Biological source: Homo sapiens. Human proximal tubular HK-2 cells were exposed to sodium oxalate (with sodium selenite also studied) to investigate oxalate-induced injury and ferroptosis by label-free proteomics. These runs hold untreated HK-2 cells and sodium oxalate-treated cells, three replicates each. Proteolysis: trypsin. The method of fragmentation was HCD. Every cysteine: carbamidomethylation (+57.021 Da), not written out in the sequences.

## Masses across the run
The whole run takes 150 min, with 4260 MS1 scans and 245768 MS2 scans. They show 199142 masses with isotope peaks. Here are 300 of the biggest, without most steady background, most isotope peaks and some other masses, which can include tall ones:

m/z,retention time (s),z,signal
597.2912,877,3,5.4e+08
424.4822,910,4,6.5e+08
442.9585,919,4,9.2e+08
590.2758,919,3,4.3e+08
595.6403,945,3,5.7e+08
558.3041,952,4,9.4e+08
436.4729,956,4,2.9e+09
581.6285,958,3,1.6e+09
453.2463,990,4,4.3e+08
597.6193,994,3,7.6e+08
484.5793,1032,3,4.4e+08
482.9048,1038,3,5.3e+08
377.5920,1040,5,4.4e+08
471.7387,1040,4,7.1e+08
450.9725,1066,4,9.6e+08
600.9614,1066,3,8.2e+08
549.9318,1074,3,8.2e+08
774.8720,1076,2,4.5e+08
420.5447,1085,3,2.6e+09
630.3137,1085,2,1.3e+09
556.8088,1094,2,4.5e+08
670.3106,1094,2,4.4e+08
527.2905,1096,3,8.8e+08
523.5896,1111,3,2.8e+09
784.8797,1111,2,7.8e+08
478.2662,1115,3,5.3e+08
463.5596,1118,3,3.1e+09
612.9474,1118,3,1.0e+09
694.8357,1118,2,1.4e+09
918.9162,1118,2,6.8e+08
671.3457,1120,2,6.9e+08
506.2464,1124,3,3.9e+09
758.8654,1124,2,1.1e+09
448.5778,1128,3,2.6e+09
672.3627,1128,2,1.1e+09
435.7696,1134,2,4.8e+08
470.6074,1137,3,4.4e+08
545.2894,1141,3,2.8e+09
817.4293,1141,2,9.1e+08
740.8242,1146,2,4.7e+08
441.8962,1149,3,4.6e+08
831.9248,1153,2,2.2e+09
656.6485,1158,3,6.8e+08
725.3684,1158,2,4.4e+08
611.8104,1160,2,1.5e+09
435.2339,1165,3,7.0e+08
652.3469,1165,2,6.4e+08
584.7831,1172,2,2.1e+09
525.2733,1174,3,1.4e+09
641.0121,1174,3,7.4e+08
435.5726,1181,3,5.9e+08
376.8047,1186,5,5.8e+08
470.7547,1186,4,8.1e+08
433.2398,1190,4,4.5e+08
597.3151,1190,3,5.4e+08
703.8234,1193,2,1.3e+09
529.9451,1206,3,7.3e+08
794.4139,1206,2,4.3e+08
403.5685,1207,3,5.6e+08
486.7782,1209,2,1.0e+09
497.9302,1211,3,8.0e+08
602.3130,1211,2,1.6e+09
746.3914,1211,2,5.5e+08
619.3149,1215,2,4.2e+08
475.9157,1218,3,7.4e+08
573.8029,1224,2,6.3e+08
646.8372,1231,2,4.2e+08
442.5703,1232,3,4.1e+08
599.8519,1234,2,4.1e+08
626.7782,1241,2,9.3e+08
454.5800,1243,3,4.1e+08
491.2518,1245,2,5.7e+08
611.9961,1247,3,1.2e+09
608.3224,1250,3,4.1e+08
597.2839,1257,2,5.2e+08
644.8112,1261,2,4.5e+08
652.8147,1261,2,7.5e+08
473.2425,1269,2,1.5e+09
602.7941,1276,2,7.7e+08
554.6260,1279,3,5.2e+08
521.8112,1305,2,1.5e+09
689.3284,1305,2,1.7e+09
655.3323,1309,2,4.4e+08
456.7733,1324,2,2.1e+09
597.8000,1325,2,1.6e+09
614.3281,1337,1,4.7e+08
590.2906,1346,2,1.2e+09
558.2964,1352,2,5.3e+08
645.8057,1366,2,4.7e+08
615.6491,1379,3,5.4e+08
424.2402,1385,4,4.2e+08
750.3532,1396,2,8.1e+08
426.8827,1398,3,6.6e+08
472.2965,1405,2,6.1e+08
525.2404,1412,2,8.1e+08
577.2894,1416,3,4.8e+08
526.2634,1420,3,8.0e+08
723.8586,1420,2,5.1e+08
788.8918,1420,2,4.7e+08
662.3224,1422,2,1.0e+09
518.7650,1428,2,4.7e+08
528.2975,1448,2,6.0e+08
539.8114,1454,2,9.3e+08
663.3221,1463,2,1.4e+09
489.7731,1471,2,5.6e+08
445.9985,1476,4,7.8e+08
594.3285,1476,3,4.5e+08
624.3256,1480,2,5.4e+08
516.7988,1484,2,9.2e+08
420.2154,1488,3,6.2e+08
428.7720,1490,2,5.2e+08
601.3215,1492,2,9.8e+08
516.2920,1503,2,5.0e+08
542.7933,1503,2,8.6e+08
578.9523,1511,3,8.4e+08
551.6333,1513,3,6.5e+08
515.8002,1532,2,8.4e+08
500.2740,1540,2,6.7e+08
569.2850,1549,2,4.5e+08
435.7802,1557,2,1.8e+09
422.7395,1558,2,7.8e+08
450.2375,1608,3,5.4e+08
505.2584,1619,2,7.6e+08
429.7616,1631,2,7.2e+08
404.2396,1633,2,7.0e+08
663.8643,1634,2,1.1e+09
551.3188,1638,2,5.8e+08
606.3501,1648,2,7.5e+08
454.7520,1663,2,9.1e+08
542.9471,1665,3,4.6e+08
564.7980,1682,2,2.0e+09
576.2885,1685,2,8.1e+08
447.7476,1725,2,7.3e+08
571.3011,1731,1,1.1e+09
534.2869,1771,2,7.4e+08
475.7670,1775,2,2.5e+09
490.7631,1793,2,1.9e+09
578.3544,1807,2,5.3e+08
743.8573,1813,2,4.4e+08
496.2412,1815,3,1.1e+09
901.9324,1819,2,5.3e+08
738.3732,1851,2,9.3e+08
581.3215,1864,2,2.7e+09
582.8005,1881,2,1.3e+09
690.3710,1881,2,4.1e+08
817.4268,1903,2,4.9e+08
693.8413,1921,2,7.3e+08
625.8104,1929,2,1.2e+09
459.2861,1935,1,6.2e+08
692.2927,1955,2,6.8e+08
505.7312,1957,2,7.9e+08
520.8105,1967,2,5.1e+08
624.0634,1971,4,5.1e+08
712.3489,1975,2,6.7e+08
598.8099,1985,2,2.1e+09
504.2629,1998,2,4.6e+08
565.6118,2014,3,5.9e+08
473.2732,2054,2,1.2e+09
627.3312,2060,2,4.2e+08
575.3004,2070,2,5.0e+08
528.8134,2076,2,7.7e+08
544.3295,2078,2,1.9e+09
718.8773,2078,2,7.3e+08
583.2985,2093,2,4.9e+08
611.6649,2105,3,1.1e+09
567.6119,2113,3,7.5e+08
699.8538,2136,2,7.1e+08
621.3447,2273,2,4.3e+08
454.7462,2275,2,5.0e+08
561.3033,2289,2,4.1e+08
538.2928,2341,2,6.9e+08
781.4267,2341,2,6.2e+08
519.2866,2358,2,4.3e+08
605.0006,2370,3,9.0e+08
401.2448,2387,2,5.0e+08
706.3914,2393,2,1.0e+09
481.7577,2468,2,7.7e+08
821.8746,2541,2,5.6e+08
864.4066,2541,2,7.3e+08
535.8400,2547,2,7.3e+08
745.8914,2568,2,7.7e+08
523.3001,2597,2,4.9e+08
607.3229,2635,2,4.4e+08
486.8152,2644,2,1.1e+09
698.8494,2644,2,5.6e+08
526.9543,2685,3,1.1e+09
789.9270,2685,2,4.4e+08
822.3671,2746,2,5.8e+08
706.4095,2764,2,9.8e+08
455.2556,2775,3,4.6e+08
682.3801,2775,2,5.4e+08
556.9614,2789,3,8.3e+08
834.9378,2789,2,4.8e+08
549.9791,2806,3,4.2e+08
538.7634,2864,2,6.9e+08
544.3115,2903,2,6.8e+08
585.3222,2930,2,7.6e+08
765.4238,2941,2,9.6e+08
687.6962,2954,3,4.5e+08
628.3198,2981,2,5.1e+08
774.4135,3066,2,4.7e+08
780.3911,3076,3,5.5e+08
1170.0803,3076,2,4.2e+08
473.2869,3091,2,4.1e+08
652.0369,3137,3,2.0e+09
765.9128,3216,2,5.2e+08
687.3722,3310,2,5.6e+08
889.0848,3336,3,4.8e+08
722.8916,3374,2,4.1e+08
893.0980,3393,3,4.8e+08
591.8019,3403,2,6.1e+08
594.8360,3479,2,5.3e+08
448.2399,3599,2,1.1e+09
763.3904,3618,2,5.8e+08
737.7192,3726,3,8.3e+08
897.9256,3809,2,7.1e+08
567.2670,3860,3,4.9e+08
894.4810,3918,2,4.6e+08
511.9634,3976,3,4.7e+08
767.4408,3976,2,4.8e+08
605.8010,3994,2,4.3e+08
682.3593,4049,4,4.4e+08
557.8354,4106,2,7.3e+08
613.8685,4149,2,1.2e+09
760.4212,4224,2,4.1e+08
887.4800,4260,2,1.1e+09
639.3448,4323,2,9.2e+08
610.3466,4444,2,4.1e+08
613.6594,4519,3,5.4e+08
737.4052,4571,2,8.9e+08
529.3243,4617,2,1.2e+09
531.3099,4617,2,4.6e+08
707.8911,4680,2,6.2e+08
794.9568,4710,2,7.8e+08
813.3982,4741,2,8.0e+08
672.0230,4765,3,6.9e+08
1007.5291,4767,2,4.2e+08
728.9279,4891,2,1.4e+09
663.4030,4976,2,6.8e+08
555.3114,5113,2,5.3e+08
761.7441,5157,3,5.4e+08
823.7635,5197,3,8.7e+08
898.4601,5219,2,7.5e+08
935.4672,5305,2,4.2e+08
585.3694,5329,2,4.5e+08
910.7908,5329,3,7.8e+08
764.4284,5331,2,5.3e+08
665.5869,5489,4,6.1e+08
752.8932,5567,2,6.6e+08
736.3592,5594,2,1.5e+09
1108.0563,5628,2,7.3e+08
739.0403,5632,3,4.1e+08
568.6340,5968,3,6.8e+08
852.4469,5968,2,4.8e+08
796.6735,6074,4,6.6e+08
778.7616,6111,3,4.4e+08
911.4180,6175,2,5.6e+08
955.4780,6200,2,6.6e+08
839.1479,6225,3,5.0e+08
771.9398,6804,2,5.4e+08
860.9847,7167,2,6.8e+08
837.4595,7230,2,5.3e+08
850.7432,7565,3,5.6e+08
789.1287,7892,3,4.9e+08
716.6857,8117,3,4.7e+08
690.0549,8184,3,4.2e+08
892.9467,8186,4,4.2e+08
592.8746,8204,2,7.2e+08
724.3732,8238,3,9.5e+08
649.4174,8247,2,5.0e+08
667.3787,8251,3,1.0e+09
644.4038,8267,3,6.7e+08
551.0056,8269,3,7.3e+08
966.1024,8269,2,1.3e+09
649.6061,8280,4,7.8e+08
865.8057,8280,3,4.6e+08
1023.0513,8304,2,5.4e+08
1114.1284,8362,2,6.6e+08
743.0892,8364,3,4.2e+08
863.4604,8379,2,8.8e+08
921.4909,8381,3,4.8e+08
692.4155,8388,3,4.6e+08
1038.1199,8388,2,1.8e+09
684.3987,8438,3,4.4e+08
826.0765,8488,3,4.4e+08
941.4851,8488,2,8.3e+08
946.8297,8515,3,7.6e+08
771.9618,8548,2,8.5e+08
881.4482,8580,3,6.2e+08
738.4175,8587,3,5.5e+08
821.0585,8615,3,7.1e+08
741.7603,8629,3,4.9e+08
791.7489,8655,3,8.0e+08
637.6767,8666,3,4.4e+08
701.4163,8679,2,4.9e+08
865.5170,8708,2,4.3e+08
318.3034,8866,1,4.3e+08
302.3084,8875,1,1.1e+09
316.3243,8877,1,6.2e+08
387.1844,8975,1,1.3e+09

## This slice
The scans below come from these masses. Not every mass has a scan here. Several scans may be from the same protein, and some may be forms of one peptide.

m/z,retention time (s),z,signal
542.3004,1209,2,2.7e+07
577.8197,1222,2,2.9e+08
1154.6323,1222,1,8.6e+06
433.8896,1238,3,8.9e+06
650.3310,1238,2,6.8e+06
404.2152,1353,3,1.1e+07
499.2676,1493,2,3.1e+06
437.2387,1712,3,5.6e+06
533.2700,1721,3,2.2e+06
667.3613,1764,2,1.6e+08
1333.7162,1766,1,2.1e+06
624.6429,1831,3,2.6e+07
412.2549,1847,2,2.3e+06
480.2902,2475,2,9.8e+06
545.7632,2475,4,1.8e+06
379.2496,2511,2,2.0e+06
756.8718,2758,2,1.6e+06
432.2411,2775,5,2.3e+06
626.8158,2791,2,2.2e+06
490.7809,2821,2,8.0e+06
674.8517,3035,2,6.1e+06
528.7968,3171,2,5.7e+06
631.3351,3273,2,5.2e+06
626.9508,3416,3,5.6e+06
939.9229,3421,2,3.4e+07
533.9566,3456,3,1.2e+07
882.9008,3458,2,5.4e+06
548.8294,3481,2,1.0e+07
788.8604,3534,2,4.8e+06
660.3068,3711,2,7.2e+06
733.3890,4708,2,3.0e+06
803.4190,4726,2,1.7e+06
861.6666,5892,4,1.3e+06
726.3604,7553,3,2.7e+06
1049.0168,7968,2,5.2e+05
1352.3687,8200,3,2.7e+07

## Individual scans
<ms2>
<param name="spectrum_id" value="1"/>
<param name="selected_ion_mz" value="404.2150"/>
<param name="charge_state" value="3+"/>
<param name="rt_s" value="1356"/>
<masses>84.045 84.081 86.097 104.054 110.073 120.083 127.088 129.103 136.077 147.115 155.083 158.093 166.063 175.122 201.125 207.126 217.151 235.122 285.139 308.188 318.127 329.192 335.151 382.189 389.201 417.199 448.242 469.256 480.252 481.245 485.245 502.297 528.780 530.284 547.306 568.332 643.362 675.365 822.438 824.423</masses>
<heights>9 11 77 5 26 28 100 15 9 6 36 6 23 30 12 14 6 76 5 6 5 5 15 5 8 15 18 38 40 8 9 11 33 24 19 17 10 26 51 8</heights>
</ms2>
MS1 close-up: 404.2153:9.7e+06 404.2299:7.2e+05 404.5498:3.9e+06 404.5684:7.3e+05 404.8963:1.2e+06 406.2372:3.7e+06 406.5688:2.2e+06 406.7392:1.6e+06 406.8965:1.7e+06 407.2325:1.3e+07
Peaks accounted for: y1 (175.122), y2 (335.151), y3 (448.242), y4 (547.306), y5 (675.365), y6 (822.438), y7++ (480.252), y8++ (528.780), b2 (155.083), b4 (389.201), y1-NH3 (158.093), y2-NH3 (318.127), y4-NH3 (530.284), a2 (127.088), int(PH-CO) (207.126), int(PH) (235.122), int(HF) (285.139), int(PHF) (382.189), imm Q-NH3 (84.045), imm L/I (86.097), imm H (110.073), imm F (120.083)
Peptide call: GPPHFQVICR
Confidence in the match: firm
From: Cytoplasmic FMR1-interacting protein 1 (CYFIP1, Q7L576)

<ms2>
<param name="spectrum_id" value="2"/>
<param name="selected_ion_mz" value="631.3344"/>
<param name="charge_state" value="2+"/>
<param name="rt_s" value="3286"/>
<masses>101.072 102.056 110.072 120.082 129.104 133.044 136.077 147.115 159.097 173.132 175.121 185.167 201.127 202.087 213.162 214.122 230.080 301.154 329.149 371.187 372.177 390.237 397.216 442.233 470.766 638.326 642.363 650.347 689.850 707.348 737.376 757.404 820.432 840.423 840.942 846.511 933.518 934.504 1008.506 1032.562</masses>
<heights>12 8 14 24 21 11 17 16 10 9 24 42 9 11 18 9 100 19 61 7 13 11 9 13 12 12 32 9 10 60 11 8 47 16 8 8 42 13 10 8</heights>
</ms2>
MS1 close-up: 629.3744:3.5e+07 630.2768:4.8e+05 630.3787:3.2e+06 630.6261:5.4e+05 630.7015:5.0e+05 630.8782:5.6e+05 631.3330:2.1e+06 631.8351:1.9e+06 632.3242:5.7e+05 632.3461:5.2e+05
Peaks accounted for: y1 (147.115), y4 (390.237), y7 (707.348), y8 (820.432), y9 (933.518), b2 (230.080), b3 (329.149), b4 (442.233), y1-H2O (129.104), a2 (202.087), a3 (301.154), int(VL-CO) (185.167), int(VL) (213.162), int(NV) (214.122), imm E (102.056)
Peptide call: DNVLLGMEGSVK
Confidence in the match: firm
From: Serine/threonine-protein kinase PAK 2 (PAK2, Q13177)

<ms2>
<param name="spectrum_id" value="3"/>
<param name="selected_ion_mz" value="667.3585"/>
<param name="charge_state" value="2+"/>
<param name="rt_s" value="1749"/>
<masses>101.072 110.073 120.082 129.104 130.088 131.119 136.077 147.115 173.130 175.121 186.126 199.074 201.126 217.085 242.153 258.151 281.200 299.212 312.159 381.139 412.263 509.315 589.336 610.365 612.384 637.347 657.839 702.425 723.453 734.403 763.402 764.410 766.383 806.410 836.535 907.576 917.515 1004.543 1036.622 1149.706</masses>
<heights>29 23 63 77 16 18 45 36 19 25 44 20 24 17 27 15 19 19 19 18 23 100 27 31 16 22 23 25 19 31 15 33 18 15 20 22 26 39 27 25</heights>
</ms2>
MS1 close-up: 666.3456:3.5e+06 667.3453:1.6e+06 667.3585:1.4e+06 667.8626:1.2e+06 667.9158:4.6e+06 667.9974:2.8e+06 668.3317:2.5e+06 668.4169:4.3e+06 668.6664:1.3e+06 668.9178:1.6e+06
Peaks accounted for: y1 (147.115), y5 (589.336), y6 (702.425), y8 (917.515), y9 (1004.543), b2 (217.085), y1-H2O (129.104), y1-NH3 (130.088), y2-NH3 (258.151), b2-H2O (199.074), b3-H2O (312.159), imm Q (101.072)
Peptide call: ESLSSQLSNLQK
Confidence in the match: firm
From: Lamin-B1 (LMNB1, P20700)

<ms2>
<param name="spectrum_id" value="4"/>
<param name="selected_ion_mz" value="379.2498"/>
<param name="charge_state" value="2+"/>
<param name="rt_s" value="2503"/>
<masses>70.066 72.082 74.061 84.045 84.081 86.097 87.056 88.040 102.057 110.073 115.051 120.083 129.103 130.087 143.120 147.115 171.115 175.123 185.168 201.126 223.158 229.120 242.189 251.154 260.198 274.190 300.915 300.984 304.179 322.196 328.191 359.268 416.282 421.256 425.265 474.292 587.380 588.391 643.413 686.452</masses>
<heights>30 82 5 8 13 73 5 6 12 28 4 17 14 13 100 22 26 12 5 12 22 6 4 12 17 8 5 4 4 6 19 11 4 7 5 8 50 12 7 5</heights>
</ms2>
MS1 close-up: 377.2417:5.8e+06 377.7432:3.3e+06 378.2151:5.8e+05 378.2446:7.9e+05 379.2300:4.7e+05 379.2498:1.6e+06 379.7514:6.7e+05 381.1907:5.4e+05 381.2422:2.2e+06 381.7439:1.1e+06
Peaks accounted for: y1 (147.115), y2 (260.198), y3 (359.268), y4 (474.292), y5 (587.380), y6 (686.452), b2 (171.115), y1-H2O (129.103), y1-NH3 (130.087), y2-H2O (242.189), a2 (143.120), int(LD-CO) (201.126), int(LD) (229.120), int(VLD) (328.191), imm V (72.082), imm K-NH3 (84.081), imm L/I (86.097), imm D (88.040)
Peptide call: AVLDVLK
Confidence in the match: firm
From: Serine/threonine-protein kinase PAK 2 (PAK2, Q13177) (or a close relative)

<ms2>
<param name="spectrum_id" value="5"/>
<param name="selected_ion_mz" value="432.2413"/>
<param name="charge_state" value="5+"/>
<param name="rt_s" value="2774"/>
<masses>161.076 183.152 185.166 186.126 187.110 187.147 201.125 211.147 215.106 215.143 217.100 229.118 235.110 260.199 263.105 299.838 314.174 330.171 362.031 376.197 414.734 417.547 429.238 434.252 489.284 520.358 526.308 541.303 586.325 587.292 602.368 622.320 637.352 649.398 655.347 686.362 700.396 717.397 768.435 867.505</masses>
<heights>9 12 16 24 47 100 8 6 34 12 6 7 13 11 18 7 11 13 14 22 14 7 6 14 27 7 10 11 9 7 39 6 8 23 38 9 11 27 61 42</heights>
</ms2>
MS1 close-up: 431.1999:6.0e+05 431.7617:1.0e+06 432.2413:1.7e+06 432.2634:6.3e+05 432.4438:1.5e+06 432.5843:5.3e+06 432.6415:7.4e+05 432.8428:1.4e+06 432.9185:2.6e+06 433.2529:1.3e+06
Peaks accounted for: y5 (489.284), y6 (586.325), b2 (201.125), y13-H2O++ (655.347)
Peptide call: LSTALAATTHPGPQQPPVGASR
Confidence in the match: tentative
From: von Willebrand factor C and EGF domain-containing protein (VWCE, Q96DN2), if the peptide is right

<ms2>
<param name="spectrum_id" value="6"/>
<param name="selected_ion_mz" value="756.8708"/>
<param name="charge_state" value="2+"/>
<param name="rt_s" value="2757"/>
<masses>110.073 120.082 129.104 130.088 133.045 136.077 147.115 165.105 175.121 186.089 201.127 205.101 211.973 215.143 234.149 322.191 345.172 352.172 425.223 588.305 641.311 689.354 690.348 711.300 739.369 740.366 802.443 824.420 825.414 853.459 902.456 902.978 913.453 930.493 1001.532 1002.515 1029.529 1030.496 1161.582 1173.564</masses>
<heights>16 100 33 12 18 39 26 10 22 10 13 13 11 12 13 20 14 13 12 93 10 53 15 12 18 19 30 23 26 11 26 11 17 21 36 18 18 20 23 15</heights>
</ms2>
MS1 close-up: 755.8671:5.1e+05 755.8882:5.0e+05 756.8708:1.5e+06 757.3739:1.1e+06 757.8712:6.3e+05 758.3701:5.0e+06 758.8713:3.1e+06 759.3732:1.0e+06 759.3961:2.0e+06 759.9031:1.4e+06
Peaks accounted for: y1 (147.115), y2 (234.149), y5 (588.305), y6 (689.354), y6++ (345.172), y7 (802.443), y8 (930.493), y9 (1001.532), y10 (1161.582), b2 (205.101), b3 (352.172), b6 (711.300), y1-H2O (129.104), y1-NH3 (130.088), y8-NH3 (913.453), int(IT) (215.143), imm F (120.082), imm C(cam) (133.045)
Peptide call: FGFCAQITPEQSK
Confidence in the match: firm
From: Serine/threonine-protein kinase PAK 2 (PAK2, Q13177) (or a close relative)

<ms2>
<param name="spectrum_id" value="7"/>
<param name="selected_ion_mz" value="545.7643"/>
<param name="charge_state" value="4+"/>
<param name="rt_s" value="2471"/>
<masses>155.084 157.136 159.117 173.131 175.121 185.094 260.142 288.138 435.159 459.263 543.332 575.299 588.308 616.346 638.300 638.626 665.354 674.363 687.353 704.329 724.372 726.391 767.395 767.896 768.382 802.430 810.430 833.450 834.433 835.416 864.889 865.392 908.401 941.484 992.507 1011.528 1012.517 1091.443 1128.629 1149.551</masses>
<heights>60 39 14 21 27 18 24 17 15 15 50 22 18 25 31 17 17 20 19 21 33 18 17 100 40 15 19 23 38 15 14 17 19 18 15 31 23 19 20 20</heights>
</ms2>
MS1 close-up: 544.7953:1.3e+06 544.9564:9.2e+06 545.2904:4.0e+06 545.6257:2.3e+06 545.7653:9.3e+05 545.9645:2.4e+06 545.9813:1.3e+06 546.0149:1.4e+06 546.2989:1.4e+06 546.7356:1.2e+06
Peaks accounted for: y1 (175.121), y5 (687.353), y8 (1091.443), y14++ (864.889), y15++ (908.401), b2 (155.084), b9-H2O (835.416), y14++ 13C (865.392)
Peptide call: GPLPSNGVMHVDECVEFHR
Confidence in the match: good
From: Cytoplasmic FMR1-interacting protein 1 (CYFIP1, Q7L576)

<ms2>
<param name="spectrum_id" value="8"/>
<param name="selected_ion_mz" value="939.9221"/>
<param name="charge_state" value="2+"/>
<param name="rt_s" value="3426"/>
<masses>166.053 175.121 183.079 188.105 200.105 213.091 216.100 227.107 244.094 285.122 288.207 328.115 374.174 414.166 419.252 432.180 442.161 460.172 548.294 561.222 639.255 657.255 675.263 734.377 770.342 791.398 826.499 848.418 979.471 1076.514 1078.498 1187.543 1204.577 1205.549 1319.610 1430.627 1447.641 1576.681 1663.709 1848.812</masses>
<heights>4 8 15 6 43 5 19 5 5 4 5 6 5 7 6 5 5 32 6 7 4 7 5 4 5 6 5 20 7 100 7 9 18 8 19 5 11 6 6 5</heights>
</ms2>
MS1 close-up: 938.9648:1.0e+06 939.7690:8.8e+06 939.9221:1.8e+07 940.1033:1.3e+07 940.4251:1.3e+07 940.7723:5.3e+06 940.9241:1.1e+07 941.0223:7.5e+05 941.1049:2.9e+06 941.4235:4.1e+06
Peaks accounted for: y1 (175.121), y2 (288.207), y3 (419.252), y4 (548.294), y5 (734.377), y6 (791.398), y7 (848.418), y8 (979.471), y9 (1076.514), y10 (1204.577), y11 (1319.610), y12 (1447.641), y13 (1576.681), b2 (216.100), b4 (432.180), b6 (675.263), y10-NH3 (1187.543), y12-NH3 (1430.627), b3-H2O (285.122), b4-H2O (414.166), b6-H2O (657.255), a2 (188.105), int(QD) (244.094), int(SEQD) (460.172)
Peptide call: NTSEQDQPMGGWEMIR
Confidence in the match: firm
From: Lamin-B1 (LMNB1, P20700)

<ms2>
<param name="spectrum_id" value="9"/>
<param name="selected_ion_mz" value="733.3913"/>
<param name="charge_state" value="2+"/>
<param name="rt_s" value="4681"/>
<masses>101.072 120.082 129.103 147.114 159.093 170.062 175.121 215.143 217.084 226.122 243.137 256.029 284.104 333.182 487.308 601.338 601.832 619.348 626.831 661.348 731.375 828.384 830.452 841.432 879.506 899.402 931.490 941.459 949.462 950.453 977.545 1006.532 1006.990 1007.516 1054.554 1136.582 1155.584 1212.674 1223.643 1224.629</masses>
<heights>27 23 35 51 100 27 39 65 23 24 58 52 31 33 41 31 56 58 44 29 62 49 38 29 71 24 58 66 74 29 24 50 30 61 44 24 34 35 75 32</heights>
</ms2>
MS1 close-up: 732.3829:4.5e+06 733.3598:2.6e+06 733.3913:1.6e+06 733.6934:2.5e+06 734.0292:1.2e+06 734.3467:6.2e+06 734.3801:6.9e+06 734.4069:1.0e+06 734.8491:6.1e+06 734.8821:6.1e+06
Peaks accounted for: y1 (175.121), y5 (619.348), y7 (879.506), y10 (1223.643), b2 (243.137), y5-H2O (601.338), a2 (215.143), imm Q (101.072), imm F (120.082)
Peptide call: LESEQFLTELTR
Confidence in the match: good
From: Signal recognition particle 14 kDa protein (SRP14, P37108)

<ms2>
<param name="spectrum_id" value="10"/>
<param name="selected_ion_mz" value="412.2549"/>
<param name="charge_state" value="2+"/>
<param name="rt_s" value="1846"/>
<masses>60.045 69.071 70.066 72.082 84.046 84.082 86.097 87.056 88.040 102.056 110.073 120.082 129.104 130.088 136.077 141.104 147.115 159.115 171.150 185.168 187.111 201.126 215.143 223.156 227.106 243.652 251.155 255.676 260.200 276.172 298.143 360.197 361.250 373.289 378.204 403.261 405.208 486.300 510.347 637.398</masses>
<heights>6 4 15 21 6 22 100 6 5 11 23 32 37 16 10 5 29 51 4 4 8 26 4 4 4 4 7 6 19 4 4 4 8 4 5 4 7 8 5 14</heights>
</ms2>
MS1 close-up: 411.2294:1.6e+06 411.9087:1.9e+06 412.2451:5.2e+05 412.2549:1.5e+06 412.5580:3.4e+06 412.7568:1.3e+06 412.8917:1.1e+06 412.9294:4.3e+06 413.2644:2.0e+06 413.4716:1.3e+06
Peaks accounted for: y1 (147.115), y2 (260.200), y3 (361.250), y5 (637.398), b2 (187.111), y1-H2O (129.104), y1-NH3 (130.088), a1 (60.045), a2 (159.115), int(IT) (215.143), int(YIT-H2O) (360.197), int(YIT) (378.204), imm V (72.082), imm K-NH3 (84.082), imm L/I (86.097), imm Y (136.077)
Peptide call: SVYITLK
Confidence in the match: good
From: Signal recognition particle 14 kDa protein (SRP14, P37108)

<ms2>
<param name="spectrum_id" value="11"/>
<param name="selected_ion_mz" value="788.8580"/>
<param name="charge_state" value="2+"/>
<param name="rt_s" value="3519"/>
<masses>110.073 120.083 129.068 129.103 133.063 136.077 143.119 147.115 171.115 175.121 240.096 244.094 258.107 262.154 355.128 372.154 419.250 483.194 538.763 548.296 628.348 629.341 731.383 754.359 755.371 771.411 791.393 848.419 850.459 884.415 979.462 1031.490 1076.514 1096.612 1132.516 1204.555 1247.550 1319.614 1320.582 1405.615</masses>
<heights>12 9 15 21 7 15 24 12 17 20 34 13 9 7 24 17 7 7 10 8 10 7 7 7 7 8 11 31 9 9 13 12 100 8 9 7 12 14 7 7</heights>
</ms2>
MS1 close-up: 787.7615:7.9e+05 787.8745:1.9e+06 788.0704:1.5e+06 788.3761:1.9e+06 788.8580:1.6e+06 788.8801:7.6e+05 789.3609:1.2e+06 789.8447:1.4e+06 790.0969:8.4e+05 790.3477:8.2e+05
Compared with scan 8, this peptide measures about 302.13 Da lighter. Shared peaks include scan 8's y3, y4, y6, y7, y8, y9, y10 and y11.
Peaks accounted for: y1 (175.121), y3 (419.250), y4 (548.296), y6 (791.393), y7 (848.419), y8 (979.462), y9 (1076.514), y9++ (538.763), y10 (1204.555), y11 (1319.614), b2 (258.107), b2-H2O (240.096), b3-H2O (355.128), b4-H2O (483.194), int(QD) (244.094), int(QDQ) (372.154)
Peptide call: EQDQPMGGWEMIR
Confidence in the match: firm
From: Lamin-B1 (LMNB1, P20700)

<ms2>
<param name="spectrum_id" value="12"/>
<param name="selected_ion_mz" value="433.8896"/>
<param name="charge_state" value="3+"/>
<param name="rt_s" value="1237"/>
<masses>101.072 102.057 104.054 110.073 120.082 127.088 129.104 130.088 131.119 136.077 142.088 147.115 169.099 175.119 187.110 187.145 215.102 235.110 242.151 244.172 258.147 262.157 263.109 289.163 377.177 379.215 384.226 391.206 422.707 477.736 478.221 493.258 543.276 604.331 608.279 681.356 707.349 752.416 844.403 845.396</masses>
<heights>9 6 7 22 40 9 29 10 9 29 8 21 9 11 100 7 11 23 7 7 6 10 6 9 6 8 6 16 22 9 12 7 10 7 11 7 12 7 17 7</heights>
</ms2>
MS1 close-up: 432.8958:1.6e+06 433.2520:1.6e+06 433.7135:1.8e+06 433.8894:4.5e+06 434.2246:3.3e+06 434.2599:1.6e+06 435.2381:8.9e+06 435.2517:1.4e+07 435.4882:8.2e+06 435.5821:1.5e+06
Peaks accounted for: y1 (147.115), y4 (493.258), y5 (608.279), y6 (707.349), y7 (844.403), y7++ (422.707), y9++ (543.276), b2 (215.102), y1-H2O (129.104), y1-NH3 (130.088), y2-NH3 (258.147), y8-H2O++ (477.736), y8-NH3++ (478.221), a2 (187.110), int(LQ) (242.151), int(LQH) (379.215), imm Q (101.072), imm M (104.054), imm H (110.073)
Peptide call: DVLQHVDSMQK
Confidence in the match: firm
From: Monoglyceride lipase (MGLL, Q99685)

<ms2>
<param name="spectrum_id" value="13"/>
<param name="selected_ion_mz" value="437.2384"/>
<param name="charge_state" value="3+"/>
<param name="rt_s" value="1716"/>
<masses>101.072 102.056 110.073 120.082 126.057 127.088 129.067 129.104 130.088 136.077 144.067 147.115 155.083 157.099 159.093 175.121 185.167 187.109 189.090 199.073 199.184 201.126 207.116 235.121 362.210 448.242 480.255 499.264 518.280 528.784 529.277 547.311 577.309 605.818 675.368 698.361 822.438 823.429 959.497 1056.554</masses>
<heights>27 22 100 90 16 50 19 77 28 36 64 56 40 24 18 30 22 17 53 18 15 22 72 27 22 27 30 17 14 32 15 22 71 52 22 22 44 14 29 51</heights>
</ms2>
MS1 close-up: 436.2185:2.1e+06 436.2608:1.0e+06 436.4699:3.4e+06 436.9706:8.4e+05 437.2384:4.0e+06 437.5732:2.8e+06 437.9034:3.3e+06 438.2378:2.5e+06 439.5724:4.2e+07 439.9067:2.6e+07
Against scan 1, the neutral mass is about 99.07 Da heavier. Shared peaks include that scan's y1, y3, y4, y5, y6, y7++ and y8++.
Peaks accounted for: y1 (175.121), y3 (448.242), y4 (547.311), y5 (675.368), y6 (822.438), y7 (959.497), y7++ (480.255), y8 (1056.554), y8++ (528.784), y9++ (577.309), y10++ (605.818), b2 (157.099), a2 (129.104), int(GP-CO) (127.088), int(GP) (155.083), int(PH) (235.121), imm Q (101.072), imm H (110.073), imm F (120.082)
Peptide call: VGPPHFQVICR
Confidence in the match: firm
From: Cytoplasmic FMR1-interacting protein 1 (CYFIP1, Q7L576)

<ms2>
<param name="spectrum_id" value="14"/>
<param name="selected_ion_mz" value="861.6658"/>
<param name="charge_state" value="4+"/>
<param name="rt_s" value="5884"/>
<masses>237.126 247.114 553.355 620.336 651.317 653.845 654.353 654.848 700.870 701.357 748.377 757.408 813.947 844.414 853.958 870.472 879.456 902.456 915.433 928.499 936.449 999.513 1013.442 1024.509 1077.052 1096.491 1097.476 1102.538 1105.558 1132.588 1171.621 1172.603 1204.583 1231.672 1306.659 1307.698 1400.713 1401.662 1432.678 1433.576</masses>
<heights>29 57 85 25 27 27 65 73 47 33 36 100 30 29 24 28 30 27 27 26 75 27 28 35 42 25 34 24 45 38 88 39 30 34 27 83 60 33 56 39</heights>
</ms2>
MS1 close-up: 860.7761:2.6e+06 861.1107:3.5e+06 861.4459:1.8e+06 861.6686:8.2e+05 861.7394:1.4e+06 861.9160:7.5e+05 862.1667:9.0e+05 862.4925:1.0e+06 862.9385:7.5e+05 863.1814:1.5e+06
Peaks accounted for: y6 (620.336), y7 (757.408), y8 (870.472), y9 (999.513), y13 (1400.713), y13++ (700.870), y15++ (813.947), y17++ (928.499)
Peptide call: IYCCGAGTAADTDMTTQLISSNLELHSLSTGR
Confidence in the match: tentative
From: Proteasome subunit beta type-7 (PSMB7, Q99436), if the peptide is right

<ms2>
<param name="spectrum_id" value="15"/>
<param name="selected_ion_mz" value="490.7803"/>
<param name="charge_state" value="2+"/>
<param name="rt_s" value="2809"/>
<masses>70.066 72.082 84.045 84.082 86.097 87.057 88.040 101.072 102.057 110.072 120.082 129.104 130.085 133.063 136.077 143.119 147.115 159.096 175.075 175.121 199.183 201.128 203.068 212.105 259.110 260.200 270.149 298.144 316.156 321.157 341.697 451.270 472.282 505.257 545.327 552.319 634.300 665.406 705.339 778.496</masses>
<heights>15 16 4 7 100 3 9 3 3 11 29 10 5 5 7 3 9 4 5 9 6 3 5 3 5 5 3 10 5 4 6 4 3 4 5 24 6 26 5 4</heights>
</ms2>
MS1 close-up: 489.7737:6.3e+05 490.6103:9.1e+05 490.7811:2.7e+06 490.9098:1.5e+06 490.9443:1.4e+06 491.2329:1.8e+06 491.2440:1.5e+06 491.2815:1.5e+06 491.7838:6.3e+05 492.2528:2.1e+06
Peaks accounted for: y1 (175.121), y3 (451.270), y4 (552.319), y5 (665.406), y6 (778.496), b2 (203.068), b3 (316.156), y2-NH3 (321.157), b3-H2O (298.144), a1 (88.040), a2 (175.075), imm L/I (86.097), imm Y (136.077)
Peptide call: DSIITIYR
Confidence in the match: firm
From: Mitochondrial carrier homolog 2 (MTCH2, Q9Y6C9)

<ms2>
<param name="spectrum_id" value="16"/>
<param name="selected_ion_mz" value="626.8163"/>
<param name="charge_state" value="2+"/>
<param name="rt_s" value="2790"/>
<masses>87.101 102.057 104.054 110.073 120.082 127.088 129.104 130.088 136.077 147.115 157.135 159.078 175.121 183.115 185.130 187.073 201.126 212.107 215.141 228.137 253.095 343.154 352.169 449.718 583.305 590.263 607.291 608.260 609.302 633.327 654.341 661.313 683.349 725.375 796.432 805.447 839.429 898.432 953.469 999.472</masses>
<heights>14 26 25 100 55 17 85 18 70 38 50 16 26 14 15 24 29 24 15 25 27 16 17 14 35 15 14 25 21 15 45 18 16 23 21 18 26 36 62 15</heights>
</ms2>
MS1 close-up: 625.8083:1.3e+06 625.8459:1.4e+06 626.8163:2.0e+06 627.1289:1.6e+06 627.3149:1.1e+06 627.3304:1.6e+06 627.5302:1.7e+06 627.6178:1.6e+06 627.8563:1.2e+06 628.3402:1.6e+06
Peaks accounted for: y1 (175.121), y5 (583.305), y6 (654.341), y7 (725.375), y8 (839.429), y9 (953.469), b2 (187.073), a2 (159.078), int(FGF) (352.169), imm F (120.082)
Peptide call: DAINNAAGFGFR
Confidence in the match: firm
From: Membrane-bound glycerophospholipid O-acyltransferase 2 (MBOAT2, Q6ZWT7)

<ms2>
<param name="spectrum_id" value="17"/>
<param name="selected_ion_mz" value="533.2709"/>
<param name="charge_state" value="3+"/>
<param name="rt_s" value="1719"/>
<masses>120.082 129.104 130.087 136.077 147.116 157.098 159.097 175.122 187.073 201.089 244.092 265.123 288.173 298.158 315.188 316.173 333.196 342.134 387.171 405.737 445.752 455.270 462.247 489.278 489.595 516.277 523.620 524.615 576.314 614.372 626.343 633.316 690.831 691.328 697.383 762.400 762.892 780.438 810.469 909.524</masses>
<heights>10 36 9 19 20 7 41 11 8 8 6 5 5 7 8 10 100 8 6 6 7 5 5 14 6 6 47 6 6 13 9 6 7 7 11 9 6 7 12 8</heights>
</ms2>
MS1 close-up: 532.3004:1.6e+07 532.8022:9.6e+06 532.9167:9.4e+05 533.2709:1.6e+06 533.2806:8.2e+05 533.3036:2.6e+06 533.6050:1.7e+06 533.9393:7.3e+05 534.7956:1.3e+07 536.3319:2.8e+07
Peaks accounted for: y1 (175.122), y4 (489.278), y5 (626.343), y6 (697.383), y7 (810.469), y7++ (405.737), y8 (909.524), y8++ (455.270), b2 (187.073), y10-NH3++ (576.314)
Peptide call: DANEQMVLAHVTNR
Confidence in the match: firm
From: Zinc transporter 6 (SLC30A6, Q6NXT4)

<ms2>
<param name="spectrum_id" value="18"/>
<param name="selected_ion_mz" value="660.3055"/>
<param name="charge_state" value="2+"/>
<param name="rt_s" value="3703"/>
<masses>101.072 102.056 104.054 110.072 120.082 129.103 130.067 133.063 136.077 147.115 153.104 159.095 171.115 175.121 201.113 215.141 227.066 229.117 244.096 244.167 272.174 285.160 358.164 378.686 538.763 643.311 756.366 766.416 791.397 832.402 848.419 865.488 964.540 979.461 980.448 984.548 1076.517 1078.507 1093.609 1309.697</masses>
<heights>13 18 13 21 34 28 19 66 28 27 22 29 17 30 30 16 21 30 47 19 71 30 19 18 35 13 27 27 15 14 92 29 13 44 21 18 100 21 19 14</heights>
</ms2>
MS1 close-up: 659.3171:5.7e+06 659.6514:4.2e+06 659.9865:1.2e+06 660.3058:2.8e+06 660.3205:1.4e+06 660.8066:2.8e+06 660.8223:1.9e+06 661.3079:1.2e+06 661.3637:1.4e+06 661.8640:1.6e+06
Relative to scan 11, the neutral mass is about 257.10 Da lighter. Recurring here: scan 11's y1, y6, y7, y8, y9 and y9++.
Peaks accounted for: y1 (175.121), y6 (791.397), y7 (848.419), y8 (979.461), y9 (1076.517), y9++ (538.763), b2 (244.096), b2-NH3 (227.066), imm Q (101.072), imm E (102.056), imm M (104.054), imm W (159.095)
Peptide call: DQPMGGWEMIR
Confidence in the match: firm
From: Lamin-B1 (LMNB1, P20700)

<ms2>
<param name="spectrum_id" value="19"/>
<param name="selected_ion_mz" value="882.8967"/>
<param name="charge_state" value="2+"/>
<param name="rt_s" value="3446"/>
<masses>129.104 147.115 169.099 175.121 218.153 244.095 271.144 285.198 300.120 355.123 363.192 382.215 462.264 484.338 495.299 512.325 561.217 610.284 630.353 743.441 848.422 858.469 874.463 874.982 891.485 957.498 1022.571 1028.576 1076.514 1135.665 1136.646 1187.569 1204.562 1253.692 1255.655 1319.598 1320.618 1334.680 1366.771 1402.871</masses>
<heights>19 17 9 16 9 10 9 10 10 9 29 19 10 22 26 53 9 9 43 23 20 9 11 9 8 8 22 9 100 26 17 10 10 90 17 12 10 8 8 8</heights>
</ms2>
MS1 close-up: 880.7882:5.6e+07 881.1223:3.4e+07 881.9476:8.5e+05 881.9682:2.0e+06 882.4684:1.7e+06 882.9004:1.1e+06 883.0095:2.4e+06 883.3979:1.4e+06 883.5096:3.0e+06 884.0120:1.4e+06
Relative to scan 8, the neutral mass is about 114.05 Da lighter. Shared peaks include scan 8's y1, y7, y9, y10 and y11. Shifted by that mass: that scan's b6 to 561.217 (b5 here).
Peaks accounted for: y1 (175.121), y7 (848.422), y9 (1076.514), y10 (1204.562), y11 (1319.598), b5 (561.217), b3-H2O (300.120)
Peptide call: TSEQDQPMGGWEMIR
Confidence in the match: good
From: Lamin-B1 (LMNB1, P20700)

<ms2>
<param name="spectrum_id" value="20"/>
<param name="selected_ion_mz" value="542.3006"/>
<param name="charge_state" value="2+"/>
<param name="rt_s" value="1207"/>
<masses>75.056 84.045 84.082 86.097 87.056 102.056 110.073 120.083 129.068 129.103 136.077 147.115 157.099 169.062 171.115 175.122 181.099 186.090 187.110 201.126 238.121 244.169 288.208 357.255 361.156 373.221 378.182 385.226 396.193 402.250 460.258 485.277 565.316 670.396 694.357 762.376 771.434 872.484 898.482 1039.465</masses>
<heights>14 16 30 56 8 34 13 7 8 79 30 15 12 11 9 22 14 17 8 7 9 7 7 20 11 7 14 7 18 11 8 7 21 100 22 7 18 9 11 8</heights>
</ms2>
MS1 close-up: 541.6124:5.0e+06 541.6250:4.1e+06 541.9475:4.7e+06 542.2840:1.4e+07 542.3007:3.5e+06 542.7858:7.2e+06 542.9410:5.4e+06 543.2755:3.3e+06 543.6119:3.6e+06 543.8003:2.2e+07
Peaks accounted for: y1 (175.122), y3 (373.221), y4 (460.258), y6 (670.396), y7 (771.434), y8 (872.484), y9++ (485.277), b5-H2O (396.193), a2 (87.056), imm L/I (86.097)
Peptide call: GGPTTPLSPTR
Confidence in the match: firm
From: Lamin-B1 (LMNB1, P20700)

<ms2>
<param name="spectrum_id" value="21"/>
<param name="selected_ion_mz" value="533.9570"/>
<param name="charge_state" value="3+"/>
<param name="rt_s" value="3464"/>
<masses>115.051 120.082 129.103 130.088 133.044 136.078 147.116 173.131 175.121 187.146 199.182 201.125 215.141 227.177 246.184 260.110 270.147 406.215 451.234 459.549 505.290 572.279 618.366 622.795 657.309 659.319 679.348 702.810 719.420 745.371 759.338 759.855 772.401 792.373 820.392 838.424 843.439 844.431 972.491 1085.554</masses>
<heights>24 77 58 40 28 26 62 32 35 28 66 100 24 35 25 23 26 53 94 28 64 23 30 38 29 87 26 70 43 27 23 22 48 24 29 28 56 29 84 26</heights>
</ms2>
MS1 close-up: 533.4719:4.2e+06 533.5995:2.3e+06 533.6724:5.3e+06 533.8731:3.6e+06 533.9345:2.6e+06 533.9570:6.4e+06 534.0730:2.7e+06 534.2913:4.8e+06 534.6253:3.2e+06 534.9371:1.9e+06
Peaks accounted for: y1 (147.116), y5 (572.279), y6 (659.319), y7 (772.401), y8 (843.439), y9 (972.491), y10 (1085.554), b2 (115.051), y1-H2O (129.103), y1-NH3 (130.088)
Peptide call: GGSSLLIEALSNSSHK
Confidence in the match: firm
From: Translational activator of cytochrome c oxidase 1 (TACO1, Q9BSH4)

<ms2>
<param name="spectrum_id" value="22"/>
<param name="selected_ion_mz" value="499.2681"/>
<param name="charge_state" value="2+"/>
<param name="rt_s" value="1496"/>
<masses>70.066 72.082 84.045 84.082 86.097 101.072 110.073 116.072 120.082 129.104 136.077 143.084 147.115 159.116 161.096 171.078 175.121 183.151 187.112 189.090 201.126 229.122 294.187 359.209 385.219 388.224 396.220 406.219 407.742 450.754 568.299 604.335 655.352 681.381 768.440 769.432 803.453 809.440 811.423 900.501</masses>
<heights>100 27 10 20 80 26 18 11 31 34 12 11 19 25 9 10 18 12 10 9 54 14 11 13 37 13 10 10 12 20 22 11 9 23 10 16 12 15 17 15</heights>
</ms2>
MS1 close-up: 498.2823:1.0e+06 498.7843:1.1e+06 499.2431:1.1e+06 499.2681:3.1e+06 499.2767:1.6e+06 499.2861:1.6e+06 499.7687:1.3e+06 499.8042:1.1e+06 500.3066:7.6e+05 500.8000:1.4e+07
Peaks accounted for: y1 (175.121), y4 (568.299), y5 (681.381), y6 (809.440), b2 (189.090), b2-H2O (171.078), a2 (161.096), imm V (72.082), imm Q-NH3 (84.045), imm L/I (86.097), imm Q (101.072), imm Y (136.077)
Peptide call: STQLYMVR
Confidence in the match: fair
From: Cytoplasmic FMR1-interacting protein 1 (CYFIP1, Q7L576), if the peptide is right

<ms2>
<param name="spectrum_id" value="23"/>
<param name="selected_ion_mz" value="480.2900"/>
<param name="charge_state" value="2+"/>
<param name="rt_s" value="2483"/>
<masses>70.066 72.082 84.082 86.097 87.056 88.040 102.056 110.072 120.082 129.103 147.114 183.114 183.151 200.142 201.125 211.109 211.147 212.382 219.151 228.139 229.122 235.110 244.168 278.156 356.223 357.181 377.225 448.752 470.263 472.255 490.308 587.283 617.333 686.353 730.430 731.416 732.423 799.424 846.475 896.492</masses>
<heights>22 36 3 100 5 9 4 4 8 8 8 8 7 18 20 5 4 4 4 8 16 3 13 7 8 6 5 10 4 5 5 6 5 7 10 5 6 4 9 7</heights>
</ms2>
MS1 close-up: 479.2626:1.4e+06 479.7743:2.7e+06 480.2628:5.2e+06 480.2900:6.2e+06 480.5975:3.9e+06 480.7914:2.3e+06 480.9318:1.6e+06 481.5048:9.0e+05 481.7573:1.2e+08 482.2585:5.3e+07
Peaks accounted for: y1 (147.114), y2 (278.156), y3 (377.225), y4 (490.308), y6 (732.423), y7 (846.475), b2 (228.139), b3 (357.181), b4 (470.263), y1-H2O (129.103), b2-NH3 (211.109), a2 (200.142), imm V (72.082), imm K-NH3 (84.082), imm L/I (86.097), imm N (87.056), imm E (102.056)
Peptide call: INEILVMK
Confidence in the match: firm
From: Serine/threonine-protein kinase PAK 2 (PAK2, Q13177)

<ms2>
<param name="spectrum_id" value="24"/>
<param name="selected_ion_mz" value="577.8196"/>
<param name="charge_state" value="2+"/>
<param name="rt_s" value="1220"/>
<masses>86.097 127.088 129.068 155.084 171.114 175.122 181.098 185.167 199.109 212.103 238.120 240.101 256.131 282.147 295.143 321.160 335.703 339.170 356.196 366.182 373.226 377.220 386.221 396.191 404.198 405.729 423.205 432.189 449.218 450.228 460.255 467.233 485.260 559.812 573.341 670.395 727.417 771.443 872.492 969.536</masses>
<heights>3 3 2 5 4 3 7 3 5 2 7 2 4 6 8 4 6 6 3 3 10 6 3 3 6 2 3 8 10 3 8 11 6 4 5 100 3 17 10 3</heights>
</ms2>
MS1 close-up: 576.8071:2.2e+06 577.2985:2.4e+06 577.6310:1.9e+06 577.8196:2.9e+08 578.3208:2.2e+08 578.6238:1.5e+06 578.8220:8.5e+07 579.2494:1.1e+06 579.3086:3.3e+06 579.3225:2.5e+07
Compared with scan 20, this peptide measures about 71.04 Da heavier. Shared peaks include that scan's y1, y3, y4, y6, y7 and y8.
Peaks accounted for: y1 (175.122), y3 (373.226), y4 (460.255), y5 (573.341), y6 (670.395), y6++ (335.703), y7 (771.443), y7++ (386.221), y8 (872.492), y9 (969.536), b2 (129.068), y3-NH3 (356.196), y7-H2O++ (377.220), b5-H2O (366.182), b6-H2O (467.233), int(GP-CO) (127.088), int(GP) (155.084), int(PT-CO) (171.114), int(PT-H2O) (181.098), int(PT) (199.109), int(GGP) (212.103), int(GPT-H2O) (238.120), int(GPT) (256.131), imm L/I (86.097)
Peptide call: AGGPTTPLSPTR
Confidence in the match: firm
From: Lamin-B1 (LMNB1, P20700)

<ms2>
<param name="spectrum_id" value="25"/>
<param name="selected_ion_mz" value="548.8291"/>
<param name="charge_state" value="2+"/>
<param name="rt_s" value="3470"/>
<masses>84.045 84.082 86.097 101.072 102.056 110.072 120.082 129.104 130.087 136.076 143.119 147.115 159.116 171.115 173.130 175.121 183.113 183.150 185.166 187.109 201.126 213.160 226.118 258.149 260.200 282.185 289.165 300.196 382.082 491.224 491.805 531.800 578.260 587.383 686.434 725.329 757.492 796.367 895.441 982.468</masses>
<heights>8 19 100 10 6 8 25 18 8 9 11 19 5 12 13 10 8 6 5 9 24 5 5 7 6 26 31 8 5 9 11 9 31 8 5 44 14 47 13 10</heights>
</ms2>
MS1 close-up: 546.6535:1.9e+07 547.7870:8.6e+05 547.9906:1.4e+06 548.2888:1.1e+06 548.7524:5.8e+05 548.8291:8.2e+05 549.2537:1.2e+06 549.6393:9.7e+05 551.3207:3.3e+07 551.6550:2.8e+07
Relative to scan 4, this peptide measures about 339.16 Da heavier. Shared peaks include that scan's y1, y2 and y5.
Peaks accounted for: y1 (147.115), y2 (260.200), y5 (587.383), y7 (757.492), y9++ (491.805), y1-H2O (129.104), y1-NH3 (130.087), imm Q-NH3 (84.045), imm K-NH3 (84.082), imm L/I (86.097), imm Q (101.072)
Peptide call: NPQAVLDVLK
Confidence in the match: firm
From: Serine/threonine-protein kinase PAK 2 (PAK2, Q13177) (or a close relative)

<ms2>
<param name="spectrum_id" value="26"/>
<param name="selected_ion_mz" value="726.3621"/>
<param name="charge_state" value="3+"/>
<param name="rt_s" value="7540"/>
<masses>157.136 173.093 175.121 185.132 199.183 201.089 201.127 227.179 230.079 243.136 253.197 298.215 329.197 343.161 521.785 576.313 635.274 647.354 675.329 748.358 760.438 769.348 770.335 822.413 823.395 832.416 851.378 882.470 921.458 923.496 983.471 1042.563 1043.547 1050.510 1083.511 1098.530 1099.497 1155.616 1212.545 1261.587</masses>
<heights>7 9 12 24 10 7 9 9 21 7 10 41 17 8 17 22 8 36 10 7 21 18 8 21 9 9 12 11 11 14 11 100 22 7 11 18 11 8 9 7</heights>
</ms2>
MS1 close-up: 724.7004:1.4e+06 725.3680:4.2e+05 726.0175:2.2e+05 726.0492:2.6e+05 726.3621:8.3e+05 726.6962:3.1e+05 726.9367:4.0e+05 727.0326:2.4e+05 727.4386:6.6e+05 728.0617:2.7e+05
Peaks accounted for: y1 (175.121), y3 (329.197), y6 (675.329), y7 (822.413), y8 (921.458), y9 (1050.510), y11 (1261.587), b2 (230.079), b3 (343.161)
Peptide call: DNLFGGVVNPNEVFCSVPGR
Confidence in the match: good
From: Transcription factor AP-2-alpha (TFAP2A, P05549)

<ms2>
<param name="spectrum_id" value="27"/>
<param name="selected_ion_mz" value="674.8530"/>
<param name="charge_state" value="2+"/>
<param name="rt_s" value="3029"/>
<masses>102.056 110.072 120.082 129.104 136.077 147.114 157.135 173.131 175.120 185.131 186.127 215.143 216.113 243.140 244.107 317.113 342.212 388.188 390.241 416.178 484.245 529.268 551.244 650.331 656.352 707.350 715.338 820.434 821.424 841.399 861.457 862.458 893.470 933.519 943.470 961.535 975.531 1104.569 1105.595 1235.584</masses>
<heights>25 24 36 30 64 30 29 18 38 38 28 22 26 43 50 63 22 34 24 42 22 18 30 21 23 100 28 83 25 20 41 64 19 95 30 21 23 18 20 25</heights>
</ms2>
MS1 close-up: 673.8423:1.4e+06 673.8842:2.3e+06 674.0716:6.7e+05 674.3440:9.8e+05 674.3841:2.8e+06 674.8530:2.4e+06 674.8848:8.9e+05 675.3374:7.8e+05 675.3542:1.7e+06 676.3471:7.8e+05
Relative to scan 2, the neutral mass is about 87.04 Da heavier. Shared peaks include that scan's y1, y4, y7, y8 and y9. Moved by the same mass: scan 2's b2 to 317.113 (b3 here), b3 to 416.178 (b4 here), b4 to 529.268 (b5 here).
Peaks accounted for: y1 (147.114), y4 (390.241), y6 (650.331), y7 (707.350), y8 (820.434), y9 (933.519), b3 (317.113), b4 (416.178), b5 (529.268), y1-H2O (129.104), a4 (388.188), imm E (102.056)
Peptide call: SDNVLLGMEGSVK
Confidence in the match: firm
From: Serine/threonine-protein kinase PAK 2 (PAK2, Q13177)

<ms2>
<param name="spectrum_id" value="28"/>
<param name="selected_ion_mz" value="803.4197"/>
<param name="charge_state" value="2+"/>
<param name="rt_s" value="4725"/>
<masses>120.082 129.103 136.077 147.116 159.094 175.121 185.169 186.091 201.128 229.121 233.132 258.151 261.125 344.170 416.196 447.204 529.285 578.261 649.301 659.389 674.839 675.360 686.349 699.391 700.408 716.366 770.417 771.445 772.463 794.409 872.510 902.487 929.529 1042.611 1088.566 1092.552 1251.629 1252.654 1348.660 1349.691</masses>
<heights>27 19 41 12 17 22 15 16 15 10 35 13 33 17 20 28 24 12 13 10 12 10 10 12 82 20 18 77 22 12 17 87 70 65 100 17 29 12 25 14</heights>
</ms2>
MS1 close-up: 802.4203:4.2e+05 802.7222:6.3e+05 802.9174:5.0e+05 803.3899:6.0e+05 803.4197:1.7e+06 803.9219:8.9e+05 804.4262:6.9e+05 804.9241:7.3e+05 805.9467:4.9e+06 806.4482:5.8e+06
Peaks accounted for: y1 (175.121), y6 (700.408), y7 (771.445), y8 (902.487), y9 (1088.566), y10 (1251.629), y11++ (674.839), b3 (258.151), y12-H2O++ (716.366), a2 (129.103), precursor-H2O++ (794.409), int(EV) (229.121), int(PY-CO) (233.132), int(PY) (261.125), int(PYW) (447.204), imm Y (136.077), imm W (159.094)
Peptide call: VGTPYWMAPEVVTR
Confidence in the match: firm
From: Serine/threonine-protein kinase PAK 2 (PAK2, Q13177) (or a close relative)

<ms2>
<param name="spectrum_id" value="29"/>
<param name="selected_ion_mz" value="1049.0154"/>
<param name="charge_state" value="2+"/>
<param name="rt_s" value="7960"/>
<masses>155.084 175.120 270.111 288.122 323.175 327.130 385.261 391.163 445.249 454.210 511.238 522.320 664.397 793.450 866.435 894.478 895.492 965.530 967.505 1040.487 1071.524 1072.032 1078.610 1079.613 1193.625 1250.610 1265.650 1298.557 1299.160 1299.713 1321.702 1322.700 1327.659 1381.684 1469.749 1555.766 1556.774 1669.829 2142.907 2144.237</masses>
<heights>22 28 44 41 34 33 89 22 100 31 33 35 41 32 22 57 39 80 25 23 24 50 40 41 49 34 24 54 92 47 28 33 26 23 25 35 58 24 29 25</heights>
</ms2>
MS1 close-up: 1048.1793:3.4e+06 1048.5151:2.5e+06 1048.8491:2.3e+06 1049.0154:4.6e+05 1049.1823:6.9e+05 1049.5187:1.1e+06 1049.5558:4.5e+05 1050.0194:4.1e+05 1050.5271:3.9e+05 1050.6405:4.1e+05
Peaks accounted for: y4 (445.249), precursor-NH3++ (1040.487)
Peptide call: DSLGLCSVSCALEFIPNSK
Confidence in the match: tentative
Also possible: QIDDRKEWLTNFMEDR via the M+1 peak [speculative]
From: Translational activator of cytochrome c oxidase 1 (TACO1, Q9BSH4), if the peptide is right

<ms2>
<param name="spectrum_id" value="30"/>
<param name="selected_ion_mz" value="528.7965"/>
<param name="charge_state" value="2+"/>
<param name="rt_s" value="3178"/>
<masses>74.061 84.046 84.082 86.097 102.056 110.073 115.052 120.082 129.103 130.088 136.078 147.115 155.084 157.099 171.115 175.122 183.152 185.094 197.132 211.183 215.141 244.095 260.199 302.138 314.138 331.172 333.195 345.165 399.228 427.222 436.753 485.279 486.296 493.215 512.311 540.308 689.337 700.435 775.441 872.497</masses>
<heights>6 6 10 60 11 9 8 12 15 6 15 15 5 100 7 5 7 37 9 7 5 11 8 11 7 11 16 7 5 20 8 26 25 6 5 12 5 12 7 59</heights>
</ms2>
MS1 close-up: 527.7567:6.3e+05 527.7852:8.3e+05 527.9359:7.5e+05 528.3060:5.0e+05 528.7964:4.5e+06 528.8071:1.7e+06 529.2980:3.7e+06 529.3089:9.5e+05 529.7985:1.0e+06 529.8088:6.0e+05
Peaks accounted for: y1 (147.115), y2 (333.195), y6 (775.441), y7 (872.497), y7++ (436.753), y8++ (485.279), b2 (185.094), y1-H2O (129.103), y1-NH3 (130.088), a2 (157.099), int(PTD) (314.138), int(PTDL) (427.222), int(PTDLI) (540.308), imm T (74.061), imm K-NH3 (84.082), imm L/I (86.097)
Peptide call: SPPTDLIWK
Confidence in the match: firm
From: Lamin-B1 (LMNB1, P20700)

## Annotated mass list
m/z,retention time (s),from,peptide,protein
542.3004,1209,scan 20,GGPTTPLSPTR,LMNB1
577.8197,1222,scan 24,AGGPTTPLSPTR,LMNB1
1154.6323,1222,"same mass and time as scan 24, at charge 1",AGGPTTPLSPTR,LMNB1
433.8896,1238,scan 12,DVLQHVDSMQK,MGLL
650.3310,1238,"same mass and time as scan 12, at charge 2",DVLQHVDSMQK,MGLL
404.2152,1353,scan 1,GPPHFQVICR,CYFIP1
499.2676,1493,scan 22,STQLYMVR (uncertain),"CYFIP1, if the peptide is right"
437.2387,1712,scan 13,VGPPHFQVICR,CYFIP1
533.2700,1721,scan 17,DANEQMVLAHVTNR,SLC30A6
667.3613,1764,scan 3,ESLSSQLSNLQK,LMNB1
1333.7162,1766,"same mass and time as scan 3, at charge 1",ESLSSQLSNLQK,LMNB1
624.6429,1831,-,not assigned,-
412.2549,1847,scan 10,SVYITLK,SRP14
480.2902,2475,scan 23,INEILVMK,PAK2
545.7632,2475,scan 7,GPLPSNGVMHVDECVEFHR,CYFIP1
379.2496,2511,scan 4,AVLDVLK,PAK2 (or a close relative)
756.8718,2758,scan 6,FGFCAQITPEQSK,PAK2 (or a close relative)
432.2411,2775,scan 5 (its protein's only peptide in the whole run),LSTALAATTHPGPQQPPVGASR (uncertain),"VWCE, if the peptide is right (rests on one peptide)"
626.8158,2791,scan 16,DAINNAAGFGFR,MBOAT2
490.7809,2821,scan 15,DSIITIYR,MTCH2
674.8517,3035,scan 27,SDNVLLGMEGSVK,PAK2
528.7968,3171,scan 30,SPPTDLIWK,LMNB1
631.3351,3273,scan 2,DNVLLGMEGSVK,PAK2
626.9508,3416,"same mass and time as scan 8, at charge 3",NTSEQDQPMGGWEMIR,LMNB1
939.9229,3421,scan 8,NTSEQDQPMGGWEMIR,LMNB1
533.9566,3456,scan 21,GGSSLLIEALSNSSHK,TACO1
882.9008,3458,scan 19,TSEQDQPMGGWEMIR,LMNB1
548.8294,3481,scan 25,NPQAVLDVLK,PAK2 (or a close relative)
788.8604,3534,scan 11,EQDQPMGGWEMIR,LMNB1
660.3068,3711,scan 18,DQPMGGWEMIR,LMNB1
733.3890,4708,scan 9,LESEQFLTELTR,SRP14
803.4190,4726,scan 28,VGTPYWMAPEVVTR,PAK2 (or a close relative)
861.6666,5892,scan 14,IYCCGAGTAADTDMTTQLISSNLELHSLSTGR (uncertain),"PSMB7, if the peptide is right"
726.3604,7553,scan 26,DNLFGGVVNPNEVFCSVPGR,TFAP2A
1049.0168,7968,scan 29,DSLGLCSVSCALEFIPNSK (uncertain),"TACO1, if the peptide is right"
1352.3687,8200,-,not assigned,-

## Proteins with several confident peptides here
- Scans 1, 7 and 13: 3 peptides of Cytoplasmic FMR1-interacting protein 1 (CYFIP1, Q7L576). These scans cover residues 909-919 and 1111-1129 of its 1253 residues. Scan 22 may belong here too.
- Scans 2, 4, 6, 23, 25, 27 and 28: 7 peptides of Serine/threonine-protein kinase PAK 2 (PAK2, Q13177). These scans cover residues 119-128, 292-299, 371-383, 387-399 and 404-417 of its 524 residues. 4 of the peptides could also come from a close relative.
- Scans 3, 8, 11, 18, 19, 20, 24 and 30: 8 peptides of Lamin-B1 (LMNB1, P20700). These scans cover residues 15-26, 301-312, 458-473 and 508-516 of its 586 residues.
- Scans 9 and 10: 2 peptides of Signal recognition particle 14 kDa protein (SRP14, P37108). These scans cover residues 4-15 and 25-31 of its 136 residues.